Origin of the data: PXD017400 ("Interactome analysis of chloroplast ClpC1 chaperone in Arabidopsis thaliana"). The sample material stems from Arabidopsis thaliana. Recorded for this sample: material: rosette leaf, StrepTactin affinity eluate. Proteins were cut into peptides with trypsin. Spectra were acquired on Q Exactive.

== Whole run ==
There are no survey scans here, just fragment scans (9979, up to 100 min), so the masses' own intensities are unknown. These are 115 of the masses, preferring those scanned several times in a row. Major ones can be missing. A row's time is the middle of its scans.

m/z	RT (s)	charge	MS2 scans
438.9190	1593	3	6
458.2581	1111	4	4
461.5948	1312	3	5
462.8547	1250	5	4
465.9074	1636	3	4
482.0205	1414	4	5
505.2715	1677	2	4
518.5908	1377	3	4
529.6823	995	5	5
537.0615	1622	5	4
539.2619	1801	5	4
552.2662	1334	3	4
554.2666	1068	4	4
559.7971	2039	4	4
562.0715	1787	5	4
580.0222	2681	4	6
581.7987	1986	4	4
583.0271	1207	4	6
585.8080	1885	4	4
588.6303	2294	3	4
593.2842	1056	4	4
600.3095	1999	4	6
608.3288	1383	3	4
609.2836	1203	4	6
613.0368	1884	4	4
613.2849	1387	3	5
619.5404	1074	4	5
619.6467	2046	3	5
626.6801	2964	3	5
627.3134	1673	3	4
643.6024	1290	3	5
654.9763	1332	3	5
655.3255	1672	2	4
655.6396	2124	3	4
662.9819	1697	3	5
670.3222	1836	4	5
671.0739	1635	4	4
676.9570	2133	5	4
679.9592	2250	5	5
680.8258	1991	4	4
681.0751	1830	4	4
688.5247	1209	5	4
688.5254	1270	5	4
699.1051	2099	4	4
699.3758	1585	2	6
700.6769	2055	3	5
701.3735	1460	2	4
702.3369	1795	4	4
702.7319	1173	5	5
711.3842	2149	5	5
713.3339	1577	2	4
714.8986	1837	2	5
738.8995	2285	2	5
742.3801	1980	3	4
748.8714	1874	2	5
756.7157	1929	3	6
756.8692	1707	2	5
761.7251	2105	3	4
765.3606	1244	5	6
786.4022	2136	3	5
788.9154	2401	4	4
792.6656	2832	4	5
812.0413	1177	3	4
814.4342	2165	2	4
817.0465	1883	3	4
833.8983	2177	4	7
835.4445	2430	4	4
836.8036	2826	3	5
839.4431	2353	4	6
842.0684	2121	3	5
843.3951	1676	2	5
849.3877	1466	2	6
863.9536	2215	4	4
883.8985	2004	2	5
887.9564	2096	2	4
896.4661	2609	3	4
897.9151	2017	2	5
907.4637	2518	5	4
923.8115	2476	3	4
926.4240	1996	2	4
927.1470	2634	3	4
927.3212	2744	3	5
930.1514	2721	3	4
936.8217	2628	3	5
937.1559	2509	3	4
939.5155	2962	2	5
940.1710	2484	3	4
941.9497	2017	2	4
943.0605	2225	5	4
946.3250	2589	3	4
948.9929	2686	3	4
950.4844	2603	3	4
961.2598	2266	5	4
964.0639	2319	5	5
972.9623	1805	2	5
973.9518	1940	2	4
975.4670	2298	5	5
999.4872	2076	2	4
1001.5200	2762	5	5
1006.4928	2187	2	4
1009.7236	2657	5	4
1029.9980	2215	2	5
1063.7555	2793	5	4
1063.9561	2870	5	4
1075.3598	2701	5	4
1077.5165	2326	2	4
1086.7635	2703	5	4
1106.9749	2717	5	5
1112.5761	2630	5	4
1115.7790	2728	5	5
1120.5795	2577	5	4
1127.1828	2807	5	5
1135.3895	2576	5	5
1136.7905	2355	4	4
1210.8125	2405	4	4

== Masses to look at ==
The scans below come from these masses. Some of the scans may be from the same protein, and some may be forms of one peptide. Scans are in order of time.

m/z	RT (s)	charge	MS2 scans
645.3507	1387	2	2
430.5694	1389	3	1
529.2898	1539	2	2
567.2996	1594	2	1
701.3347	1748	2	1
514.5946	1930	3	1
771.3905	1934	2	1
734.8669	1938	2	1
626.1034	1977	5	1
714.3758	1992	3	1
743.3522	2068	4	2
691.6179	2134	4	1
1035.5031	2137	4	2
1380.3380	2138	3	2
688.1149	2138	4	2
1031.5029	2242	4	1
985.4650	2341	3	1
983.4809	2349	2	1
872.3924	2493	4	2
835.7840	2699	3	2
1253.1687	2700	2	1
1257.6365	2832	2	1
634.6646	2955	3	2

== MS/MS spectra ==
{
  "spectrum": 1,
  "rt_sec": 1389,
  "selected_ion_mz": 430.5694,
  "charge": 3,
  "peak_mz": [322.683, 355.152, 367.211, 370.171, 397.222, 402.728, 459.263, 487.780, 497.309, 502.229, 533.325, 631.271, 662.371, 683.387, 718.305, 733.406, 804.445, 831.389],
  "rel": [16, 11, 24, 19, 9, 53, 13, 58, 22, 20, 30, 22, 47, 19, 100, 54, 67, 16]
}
Assignments: {"y4": 533.325, "y5": 662.371, "y6": 733.406, "y6^2+": 367.211, "y7": 804.445, "y7^2+": 402.728, "y8^2+": 459.263, "y9^2+": 487.780, "y5-18^2+": 322.683}
Leading candidate: ESVGLAAEMVKR
Assignment confidence: 99%

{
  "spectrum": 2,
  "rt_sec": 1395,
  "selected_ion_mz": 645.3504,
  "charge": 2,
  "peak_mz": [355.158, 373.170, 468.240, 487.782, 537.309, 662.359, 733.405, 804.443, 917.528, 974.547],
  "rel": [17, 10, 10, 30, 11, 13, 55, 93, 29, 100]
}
Same neutral mass as scan 1, in a different charge state and at about the same time. The peaks in common include that scan's y5, y6, y7 and y9^2+.
Assignments: {"y5": 662.359, "y6": 733.405, "y7": 804.443, "y8": 917.528, "y9": 974.547, "y9^2+": 487.782, "y10^2+": 537.309, "b4": 373.170, "b4-18": 355.158, "b5-18": 468.240}
Leading candidate: ESVGLAAEMVKR
Assignment confidence: 99%

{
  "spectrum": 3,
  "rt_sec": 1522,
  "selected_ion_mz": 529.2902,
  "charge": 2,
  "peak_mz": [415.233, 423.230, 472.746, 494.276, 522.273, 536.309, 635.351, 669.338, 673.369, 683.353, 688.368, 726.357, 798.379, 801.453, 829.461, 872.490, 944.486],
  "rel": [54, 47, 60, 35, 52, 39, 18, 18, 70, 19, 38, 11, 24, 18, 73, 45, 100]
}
Assignments: {"y3": 423.230, "y4": 536.309, "y5": 673.369, "y7": 829.461, "y7^2+": 415.233, "y8": 944.486, "y8^2+": 472.746, "b5": 522.273, "b6": 635.351, "a5": 494.276}
Leading candidate: LDGVHIFEK
Assignment confidence: 99%

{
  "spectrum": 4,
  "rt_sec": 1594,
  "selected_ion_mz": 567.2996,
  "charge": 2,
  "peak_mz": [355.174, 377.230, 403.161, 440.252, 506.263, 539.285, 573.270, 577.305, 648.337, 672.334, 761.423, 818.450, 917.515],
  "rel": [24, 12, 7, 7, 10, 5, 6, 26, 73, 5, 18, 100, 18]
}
Against scan 2, the neutral mass is about 156.10 Da lighter. Moved by the same mass: that scan's y5 to 506.263 (y4 here), y6 to 577.305 (y5 here), y7 to 648.337 (y6 here), y8 to 761.423 (y7 here), y9 to 818.450 (y8 here).
Assignments: {"y4": 506.263, "y5": 577.305, "y6": 648.337, "y7": 761.423, "y8": 818.450, "y9": 917.515, "b6-18": 539.285}
Leading candidate: ESVGLAAEMVK
Assignment confidence: 99%

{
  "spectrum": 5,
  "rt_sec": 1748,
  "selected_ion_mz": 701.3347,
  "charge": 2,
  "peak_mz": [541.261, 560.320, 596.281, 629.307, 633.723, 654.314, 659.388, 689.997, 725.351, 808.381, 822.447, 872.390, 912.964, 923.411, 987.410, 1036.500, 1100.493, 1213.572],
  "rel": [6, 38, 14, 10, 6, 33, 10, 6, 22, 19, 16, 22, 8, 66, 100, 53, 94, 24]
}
Assignments: {"y6": 654.314, "y7": 725.351, "y8": 872.390, "y9": 987.410, "y10": 1100.493, "y11": 1213.572, "y8-64": 808.381, "y9-64": 923.411, "y10-64": 1036.500}
Leading candidate: STILDM[+15.9949]AGTFSDK
Assignment confidence: 99%

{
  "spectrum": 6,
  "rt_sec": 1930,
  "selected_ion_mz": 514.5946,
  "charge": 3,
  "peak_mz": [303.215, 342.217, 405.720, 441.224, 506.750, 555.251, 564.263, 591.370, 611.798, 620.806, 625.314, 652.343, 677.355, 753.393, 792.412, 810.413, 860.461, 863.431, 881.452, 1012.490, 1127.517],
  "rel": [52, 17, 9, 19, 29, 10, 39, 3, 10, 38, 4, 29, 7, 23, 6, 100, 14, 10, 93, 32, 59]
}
Assignments: {"y2": 303.215, "y5": 652.343, "y6": 753.393, "y7": 810.413, "y8": 881.452, "y8^2+": 441.224, "y9": 1012.490, "y9^2+": 506.750, "y10": 1127.517, "y10^2+": 564.263, "y11^2+": 620.806, "y12^2+": 677.355, "y8-18": 863.431, "y10-18^2+": 555.251, "y11-18^2+": 611.798}
Leading candidate: STILDMAGTFSDKR
Assignment confidence: 99%

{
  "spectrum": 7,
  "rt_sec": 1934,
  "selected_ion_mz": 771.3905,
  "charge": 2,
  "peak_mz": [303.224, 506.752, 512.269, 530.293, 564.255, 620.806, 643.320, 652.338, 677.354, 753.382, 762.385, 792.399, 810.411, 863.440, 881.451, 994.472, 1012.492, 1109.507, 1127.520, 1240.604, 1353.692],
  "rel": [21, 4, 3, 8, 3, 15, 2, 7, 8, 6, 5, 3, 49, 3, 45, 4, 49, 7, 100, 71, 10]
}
Same neutral mass as scan 6, in a different charge state and at about the same time. The peaks in common include scan 6's y7, y8, y9, y9^2+, y10, y10^2+, y11^2+ and y12^2+.
Assignments: {"y5": 652.338, "y6": 753.382, "y7": 810.411, "y8": 881.451, "y9": 1012.492, "y9^2+": 506.752, "y10": 1127.520, "y10^2+": 564.255, "y11": 1240.604, "y11^2+": 620.806, "y12": 1353.692, "y12^2+": 677.354, "y7-18": 792.399, "y8-18": 863.440, "y9-18": 994.472, "y10-18": 1109.507, "b5-18": 512.269, "b6-18": 643.320, "precursor-18^2+": 762.385}
Leading candidate: STILDMAGTFSDKR
Assignment confidence: 99%

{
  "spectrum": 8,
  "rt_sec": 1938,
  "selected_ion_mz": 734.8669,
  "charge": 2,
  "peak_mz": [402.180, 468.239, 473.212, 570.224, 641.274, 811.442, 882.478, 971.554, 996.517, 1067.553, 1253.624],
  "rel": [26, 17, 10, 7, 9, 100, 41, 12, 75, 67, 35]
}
Assignments: {"y4": 468.239, "y7": 811.442, "y8": 882.478, "y9": 996.517, "y10": 1067.553, "y11": 1253.624, "b3": 402.180, "b4": 473.212, "b5-17": 570.224, "b6-17": 641.274}
Leading candidate: TNWANAPFVASYK
Assignment confidence: 99%

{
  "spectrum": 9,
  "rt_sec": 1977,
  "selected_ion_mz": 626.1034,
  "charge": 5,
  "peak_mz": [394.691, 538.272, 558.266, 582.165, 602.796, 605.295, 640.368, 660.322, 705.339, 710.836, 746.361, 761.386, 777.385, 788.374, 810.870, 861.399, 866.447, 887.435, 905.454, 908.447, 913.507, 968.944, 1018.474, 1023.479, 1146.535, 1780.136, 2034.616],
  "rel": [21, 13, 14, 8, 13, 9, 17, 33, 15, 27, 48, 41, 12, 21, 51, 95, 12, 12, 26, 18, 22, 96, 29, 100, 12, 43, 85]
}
Assignments: {"y9^2+": 538.272, "y10^2+": 602.796, "y11^2+": 660.322, "y12^2+": 710.836, "y13^2+": 746.361, "y14^2+": 810.870, "y15^2+": 861.399, "y17^2+": 968.944, "y18^2+": 1018.474, "b5": 558.266, "b6": 705.339, "b8": 905.454, "b7-18": 788.374, "b7-18^2+": 394.691, "b8-18": 887.435}
Leading candidate: HLYSGFTVWVSQTEATDEESAKEEARR
Assignment confidence: 90%

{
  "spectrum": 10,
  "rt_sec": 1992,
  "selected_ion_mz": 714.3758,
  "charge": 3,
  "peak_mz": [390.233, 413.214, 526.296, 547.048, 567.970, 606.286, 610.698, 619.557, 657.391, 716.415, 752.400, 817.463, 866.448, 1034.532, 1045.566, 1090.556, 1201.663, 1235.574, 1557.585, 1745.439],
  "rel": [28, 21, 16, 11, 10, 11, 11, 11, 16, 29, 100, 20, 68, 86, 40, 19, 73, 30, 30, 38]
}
Assignments: -
Leading candidate: no reliable match

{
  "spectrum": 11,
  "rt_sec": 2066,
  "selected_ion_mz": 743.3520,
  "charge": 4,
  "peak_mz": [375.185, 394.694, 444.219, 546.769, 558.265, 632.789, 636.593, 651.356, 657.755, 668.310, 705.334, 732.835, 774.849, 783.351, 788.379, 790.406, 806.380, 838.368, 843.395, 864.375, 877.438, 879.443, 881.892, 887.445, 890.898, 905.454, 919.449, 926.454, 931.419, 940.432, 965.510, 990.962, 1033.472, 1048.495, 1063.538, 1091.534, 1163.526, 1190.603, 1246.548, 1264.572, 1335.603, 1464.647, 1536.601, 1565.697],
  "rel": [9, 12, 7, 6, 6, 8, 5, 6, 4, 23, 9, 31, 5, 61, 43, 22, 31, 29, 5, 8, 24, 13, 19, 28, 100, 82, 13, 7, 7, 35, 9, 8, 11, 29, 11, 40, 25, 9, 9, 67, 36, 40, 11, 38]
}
Relative to scan 9, the neutral mass is about 156.10 Da lighter. Recurring here: scan 9's b5, b6 and b8. Moved by the same mass, divided by the ion's charge: that scan's y12^2+ to 632.789 (y11^2+ here), y13^2+ to 668.310 (y12^2+ here), y14^2+ to 732.835 (y13^2+ here), y15^2+ to 783.351 (y14^2+ here), y17^2+ to 890.898 (y16^2+ here).
Assignments: {"y7": 790.406, "y8": 919.449, "y9": 1048.495, "y10": 1163.526, "y11": 1264.572, "y11^2+": 632.789, "y12": 1335.603, "y12^2+": 668.310, "y13": 1464.647, "y13^2+": 732.835, "y14": 1565.697, "y14^2+": 783.351, "y16^2+": 890.898, "y17^2+": 940.432, "y18^2+": 1033.472, "b5": 558.265, "b6": 705.334, "b7": 806.380, "b8": 905.454, "b9": 1091.534, "b10": 1190.603, "y11-18": 1246.548, "y15-18^2+": 838.368, "y16-18^2+": 881.892, "y17-18^2+": 931.419, "b7-18": 788.379, "b7-18^2+": 394.694, "b8-18": 887.445, "a9": 1063.538}
Leading candidate: HLYSGFTVWVSQTEATDEESAKEEAR
Assignment confidence: 99%

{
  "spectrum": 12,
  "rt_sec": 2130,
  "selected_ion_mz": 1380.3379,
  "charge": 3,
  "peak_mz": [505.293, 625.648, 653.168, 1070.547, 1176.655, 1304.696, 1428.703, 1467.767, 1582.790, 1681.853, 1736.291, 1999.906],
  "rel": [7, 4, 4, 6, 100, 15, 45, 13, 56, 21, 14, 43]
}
Assignments: {"y5": 505.293, "y12": 1176.655, "y13": 1304.696, "y14": 1467.767, "y15": 1582.790, "y16": 1681.853, "y20^2+": 1070.547, "b14": 1428.703, "b19": 1999.906}
Leading candidate: LVAGEQAATSEKDQPSWSNPDM[+15.9949]VVDYQPSSSSLITIGSK
Assignment confidence: 60%

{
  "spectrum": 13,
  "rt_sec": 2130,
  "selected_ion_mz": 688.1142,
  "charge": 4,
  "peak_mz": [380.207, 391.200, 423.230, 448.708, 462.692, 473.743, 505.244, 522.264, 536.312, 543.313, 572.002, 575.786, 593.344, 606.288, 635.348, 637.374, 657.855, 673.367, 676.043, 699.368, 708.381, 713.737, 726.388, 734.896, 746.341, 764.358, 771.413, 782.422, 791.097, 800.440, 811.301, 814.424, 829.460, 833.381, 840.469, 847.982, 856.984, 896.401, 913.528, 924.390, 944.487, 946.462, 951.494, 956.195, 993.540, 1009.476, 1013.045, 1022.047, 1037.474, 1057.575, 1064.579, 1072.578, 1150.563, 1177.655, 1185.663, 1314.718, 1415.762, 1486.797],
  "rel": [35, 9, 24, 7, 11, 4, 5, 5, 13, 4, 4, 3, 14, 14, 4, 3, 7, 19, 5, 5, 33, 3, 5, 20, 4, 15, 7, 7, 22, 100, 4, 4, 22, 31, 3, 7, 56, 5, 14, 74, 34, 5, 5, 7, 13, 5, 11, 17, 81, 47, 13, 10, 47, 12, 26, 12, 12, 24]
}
Relative to scan 3, this peptide measures about 1691.86 Da heavier. Shared peaks include that scan's y3, y4, y5, y7 and y8.
Assignments: {"y3": 423.230, "y4": 536.312, "y5": 673.367, "y7": 829.460, "y8": 944.487, "y9": 1057.575, "y10": 1185.663, "y10^2+": 593.344, "y11": 1314.718, "y11^2+": 657.855, "y12": 1415.762, "y12^2+": 708.381, "y13": 1486.797, "y14^2+": 800.440, "y15^2+": 856.984, "y16^2+": 913.528, "y17^2+": 993.540, "y18^2+": 1022.047, "y19^2+": 1072.578, "b5": 606.288, "b7": 764.358, "b8": 924.390, "b8^2+": 462.692, "b9": 1037.474, "b10": 1150.563, "b10^2+": 575.786, "y12-18^2+": 699.368, "y13-18^2+": 734.896, "y15-18^2+": 847.982, "y18-18^2+": 1013.045, "b7-18": 746.341, "a8": 896.401, "a9": 1009.476}
Leading candidate: IHEPETGC[+57.0215]LLIATEKLDGVHIFEK
Assignment confidence: 99%

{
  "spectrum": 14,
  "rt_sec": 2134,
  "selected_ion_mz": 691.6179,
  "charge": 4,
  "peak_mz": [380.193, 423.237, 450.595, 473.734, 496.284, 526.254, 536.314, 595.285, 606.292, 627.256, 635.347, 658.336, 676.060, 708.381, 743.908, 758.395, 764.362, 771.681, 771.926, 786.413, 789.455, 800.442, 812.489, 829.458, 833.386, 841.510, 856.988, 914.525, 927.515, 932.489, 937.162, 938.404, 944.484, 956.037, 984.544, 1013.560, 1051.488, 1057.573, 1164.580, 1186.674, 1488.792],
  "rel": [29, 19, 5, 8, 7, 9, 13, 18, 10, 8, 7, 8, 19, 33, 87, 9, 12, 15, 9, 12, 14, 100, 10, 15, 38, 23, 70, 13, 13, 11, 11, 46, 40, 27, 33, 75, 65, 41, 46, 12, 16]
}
Relative to scan 13, the neutral mass is about 14.01 Da heavier. Recurring here: that scan's b7, y4, y7, y8, y9, y12^2+, y14^2+ and y15^2+. Shifted by that mass: that scan's b8 to 938.404, b9 to 1051.488, b10 to 1164.580.
Assignments: {"y4": 536.314, "y7": 829.458, "y8": 944.484, "y9": 1057.573, "y12^2+": 708.381, "y13^2+": 743.908, "y14^2+": 800.442, "y15^2+": 856.988, "b3": 380.193, "b5": 606.292, "b7": 764.362, "b8": 938.404, "b9": 1051.488, "b9^2+": 526.254, "b10": 1164.580}
Leading candidate: IHEPETGC[+71.0371]LLIATEKLDGVHIFEK
Assignment confidence: 90%

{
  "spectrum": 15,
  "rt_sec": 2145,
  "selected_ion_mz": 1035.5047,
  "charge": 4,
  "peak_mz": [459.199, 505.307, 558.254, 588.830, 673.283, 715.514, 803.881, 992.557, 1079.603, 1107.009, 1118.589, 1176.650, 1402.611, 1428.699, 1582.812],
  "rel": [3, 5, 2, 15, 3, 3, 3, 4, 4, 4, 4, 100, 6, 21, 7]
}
Assignments: {"y5": 505.307, "y10": 992.557, "y11": 1079.603, "y12": 1176.650, "y12^2+": 588.830, "y15": 1582.812, "b14": 1428.699}
Leading candidate: LVAGEQAATSEKDQPSWSNPDM[+15.9949]VVDYQPSSSSLITIGSK
Assignment confidence: 60%

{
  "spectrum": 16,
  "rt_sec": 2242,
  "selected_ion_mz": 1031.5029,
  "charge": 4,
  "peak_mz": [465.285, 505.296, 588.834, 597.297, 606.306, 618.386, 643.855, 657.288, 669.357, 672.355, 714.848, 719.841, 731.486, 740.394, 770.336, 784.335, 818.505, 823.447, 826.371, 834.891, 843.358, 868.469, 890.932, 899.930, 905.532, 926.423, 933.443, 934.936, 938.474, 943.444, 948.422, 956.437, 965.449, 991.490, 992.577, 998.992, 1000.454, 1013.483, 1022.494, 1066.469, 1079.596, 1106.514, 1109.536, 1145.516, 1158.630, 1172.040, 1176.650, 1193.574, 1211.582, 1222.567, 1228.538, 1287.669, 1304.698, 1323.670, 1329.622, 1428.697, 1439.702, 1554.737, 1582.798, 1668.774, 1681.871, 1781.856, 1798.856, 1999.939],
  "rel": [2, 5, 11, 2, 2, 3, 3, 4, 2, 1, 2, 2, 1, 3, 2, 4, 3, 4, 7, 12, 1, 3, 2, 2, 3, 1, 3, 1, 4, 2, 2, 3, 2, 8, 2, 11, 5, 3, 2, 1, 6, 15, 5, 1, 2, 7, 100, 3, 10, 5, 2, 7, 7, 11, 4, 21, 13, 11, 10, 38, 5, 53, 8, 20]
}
Assignments: {"y5": 505.296, "y6": 618.386, "y8": 818.505, "y9": 905.532, "y10": 992.577, "y11": 1079.596, "y12": 1176.650, "y12^2+": 588.834, "y13": 1304.698, "y15": 1582.798, "y16": 1681.871, "b7": 669.357, "b8": 740.394, "b14": 1428.697, "b14^2+": 714.848, "b17": 1798.856, "b17^2+": 899.930, "b18^2+": 943.444, "b19": 1999.939, "b19^2+": 1000.454, "b21^2+": 1106.514, "b22^2+": 1172.040, "y12-18": 1158.630, "y13-17": 1287.669, "y13-18^2+": 643.855, "b9-18": 823.447, "b17-17": 1781.856, "b17-18^2+": 890.932, "b18-17^2+": 934.936, "int. PDMVVD": 657.288}
Leading candidate: LVAGEQAATSEKDQPSWSNPDMVVDYQPSSSSLITIGSK
Assignment confidence: 90%

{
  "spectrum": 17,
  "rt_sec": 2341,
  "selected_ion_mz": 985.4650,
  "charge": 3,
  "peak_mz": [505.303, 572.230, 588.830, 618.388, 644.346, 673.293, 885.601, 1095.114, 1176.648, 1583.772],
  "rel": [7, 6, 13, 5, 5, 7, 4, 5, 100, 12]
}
Compared with scan 16, the neutral mass is about 1168.61 Da lighter. The peaks in common include scan 16's y5, y6, y12 and y12^2+.
Assignments: {"y5": 505.303, "y6": 618.388, "y12": 1176.648, "y12^2+": 588.830, "y13-17^2+": 644.346}
Leading candidate: DQPSWSNPDM[+15.9949]VVDYQPSSSSLITIGSK
Assignment confidence: 60%

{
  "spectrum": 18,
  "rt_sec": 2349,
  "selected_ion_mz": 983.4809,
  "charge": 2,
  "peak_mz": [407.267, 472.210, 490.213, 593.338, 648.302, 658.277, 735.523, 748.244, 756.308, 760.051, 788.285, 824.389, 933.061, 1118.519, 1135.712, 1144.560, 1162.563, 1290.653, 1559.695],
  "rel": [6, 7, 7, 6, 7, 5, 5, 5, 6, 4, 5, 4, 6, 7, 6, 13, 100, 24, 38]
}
Assignments: {"y3": 407.267, "y5": 593.338, "y10": 1162.563, "y11": 1290.653, "b5": 490.213, "b14": 1559.695, "y10-18": 1144.560, "b5-18": 472.210, "b6-18": 658.277}
Leading candidate: SLSDSWKPLEDDADLFK
Assignment confidence: 90%

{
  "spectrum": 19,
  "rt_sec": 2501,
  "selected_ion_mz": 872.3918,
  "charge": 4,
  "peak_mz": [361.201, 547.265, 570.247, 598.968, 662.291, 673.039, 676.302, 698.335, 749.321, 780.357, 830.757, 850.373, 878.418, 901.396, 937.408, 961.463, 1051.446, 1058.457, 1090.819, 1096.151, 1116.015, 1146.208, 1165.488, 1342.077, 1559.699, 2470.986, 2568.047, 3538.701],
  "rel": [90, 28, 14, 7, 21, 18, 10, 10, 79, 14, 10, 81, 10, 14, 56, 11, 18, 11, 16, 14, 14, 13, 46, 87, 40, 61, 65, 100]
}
Assignments: {"y2": 361.201, "y4": 547.265, "y5": 662.291, "y6": 749.321, "y7": 850.373, "y8": 937.408, "y9": 1051.446, "y10": 1165.488, "y23^2+": 1342.077, "y28^3+": 1096.151, "b6": 676.302, "b14": 1559.699, "b14^2+": 780.357, "int. PLEDD": 570.247}
Leading candidate: SLSDSWKPLEDDADLFKDC[+57.0215]VNNSTSDADWR
Assignment confidence: 90%

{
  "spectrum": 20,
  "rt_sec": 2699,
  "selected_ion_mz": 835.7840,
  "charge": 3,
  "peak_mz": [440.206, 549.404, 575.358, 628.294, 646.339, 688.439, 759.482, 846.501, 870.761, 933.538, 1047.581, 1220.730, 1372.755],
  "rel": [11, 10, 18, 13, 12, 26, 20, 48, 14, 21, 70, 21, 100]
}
Assignments: {"y5": 575.358, "y6": 688.439, "y7": 759.482, "y8": 846.501, "y9": 933.538, "y10": 1047.581, "y13": 1372.755}
Leading candidate: AFGSLSTPTASLPDLNSSALSSILR
Assignment confidence: 90%

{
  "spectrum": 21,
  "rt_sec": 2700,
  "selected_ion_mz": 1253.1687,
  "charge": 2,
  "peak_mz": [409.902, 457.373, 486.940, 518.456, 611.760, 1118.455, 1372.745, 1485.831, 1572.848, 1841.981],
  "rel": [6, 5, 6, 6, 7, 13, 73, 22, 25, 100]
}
Assignments: {"y13": 1372.745, "y14": 1485.831, "y15": 1572.848, "y18": 1841.981}
Leading candidate: AFGSLSTPTASLPDLNSSALSSILR
Assignment confidence: 60%

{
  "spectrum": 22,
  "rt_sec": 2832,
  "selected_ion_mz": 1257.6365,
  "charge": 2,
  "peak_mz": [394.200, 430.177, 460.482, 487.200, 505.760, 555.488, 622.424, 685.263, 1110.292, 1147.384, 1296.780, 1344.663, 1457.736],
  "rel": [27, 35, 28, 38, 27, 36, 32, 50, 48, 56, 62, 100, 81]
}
Assignments: {"y12": 1344.663, "y13": 1457.736, "b4": 430.177, "b5": 487.200, "b7-18": 685.263}
Leading candidate: [-17.0265]-QFNGGSELQLILDKYTGTGFQSK
Assignment confidence: 60%

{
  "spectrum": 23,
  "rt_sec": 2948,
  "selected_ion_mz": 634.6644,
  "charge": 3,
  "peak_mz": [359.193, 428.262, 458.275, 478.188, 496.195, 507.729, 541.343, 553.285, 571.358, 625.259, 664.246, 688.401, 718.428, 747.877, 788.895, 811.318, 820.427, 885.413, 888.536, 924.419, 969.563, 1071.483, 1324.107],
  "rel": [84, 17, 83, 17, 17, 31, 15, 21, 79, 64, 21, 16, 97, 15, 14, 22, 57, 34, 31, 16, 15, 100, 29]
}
Assignments: {"y4": 458.275, "y5": 571.358, "y6": 718.428, "y8": 888.536, "y14^2+": 747.877, "b8": 885.413, "b10": 1071.483}
Leading candidate: LFFGGPLEEGLFLVSPR, carrying an aluminium ion in place of three protons (+23.958 Da) at an undetermined site
Assignment confidence: 40%

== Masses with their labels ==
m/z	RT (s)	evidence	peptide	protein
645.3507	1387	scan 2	ESVGLAAEMVKR	hypothetical protein (A0A384KBC8)
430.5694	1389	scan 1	ESVGLAAEMVKR	hypothetical protein (A0A384KBC8)
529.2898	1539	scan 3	LDGVHIFEK	hypothetical protein (A0A384KBC8)
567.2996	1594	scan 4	ESVGLAAEMVK	hypothetical protein (A0A384KBC8)
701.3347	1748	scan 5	STILDM[+15.9949]AGTFSDK	hypothetical protein (A0A384KBC8)
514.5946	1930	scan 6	STILDMAGTFSDKR	hypothetical protein (A0A384KBC8)
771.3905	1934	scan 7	STILDMAGTFSDKR	hypothetical protein (A0A384KBC8)
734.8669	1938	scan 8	TNWANAPFVASYK	XTH4
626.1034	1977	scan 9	HLYSGFTVWVSQTEATDEESAKEEARR	SKL2
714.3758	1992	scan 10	no label	-
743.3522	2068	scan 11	HLYSGFTVWVSQTEATDEESAKEEAR	SKL2
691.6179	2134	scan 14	IHEPETGC[+71.0371]LLIATEKLDGVHIFEK	hypothetical protein (A0A384KBC8)
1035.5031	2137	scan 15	LVAGEQAATSEKDQPSWSNPDM[+15.9949]VVDYQPSSSSLITIGSK (uncertain)	hypothetical protein (A0A384KBC8), if the peptide is right
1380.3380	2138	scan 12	LVAGEQAATSEKDQPSWSNPDM[+15.9949]VVDYQPSSSSLITIGSK (uncertain)	hypothetical protein (A0A384KBC8), if the peptide is right
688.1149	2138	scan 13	IHEPETGC[+57.0215]LLIATEKLDGVHIFEK	hypothetical protein (A0A384KBC8)
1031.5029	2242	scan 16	LVAGEQAATSEKDQPSWSNPDMVVDYQPSSSSLITIGSK	hypothetical protein (A0A384KBC8)
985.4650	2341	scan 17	DQPSWSNPDM[+15.9949]VVDYQPSSSSLITIGSK (uncertain)	hypothetical protein (A0A384KBC8), if the peptide is right
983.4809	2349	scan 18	SLSDSWKPLEDDADLFK	hypothetical protein (A0A384KBC8)
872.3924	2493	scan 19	SLSDSWKPLEDDADLFKDC[+57.0215]VNNSTSDADWR	hypothetical protein (A0A384KBC8)
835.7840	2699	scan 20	AFGSLSTPTASLPDLNSSALSSILR	SWO1
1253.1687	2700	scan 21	AFGSLSTPTASLPDLNSSALSSILR (uncertain)	SWO1, if the peptide is right
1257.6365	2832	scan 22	[-17.0265]-QFNGGSELQLILDKYTGTGFQSK (uncertain)	XTH4, if the peptide is right
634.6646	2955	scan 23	LFFGGPLEEGLFLVSPR, carrying an aluminium ion in place of three protons (+23.958 Da) at an undetermined site (only a guess)	hypothetical protein (A0A384KBC8), if the peptide is right

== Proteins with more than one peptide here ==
- Scans 1, 2, 3, 4, 5, 6, 7, 13, 14, 16, 18 and 19: 9 peptides of hypothetical protein (At3g29240, A0A384KBC8). These scans cover residues 50-79, 85-123, 128-151, 182-195 and 238-249 of its 317 residues. Scans 12, 15, 17 and 23 may belong here too.
- Scans 9 and 11: 2 peptides of Probable inactive shikimate kinase like 2, chloroplastic (SKL2, O82290). These scans cover residues 277-303 of its 387 residues.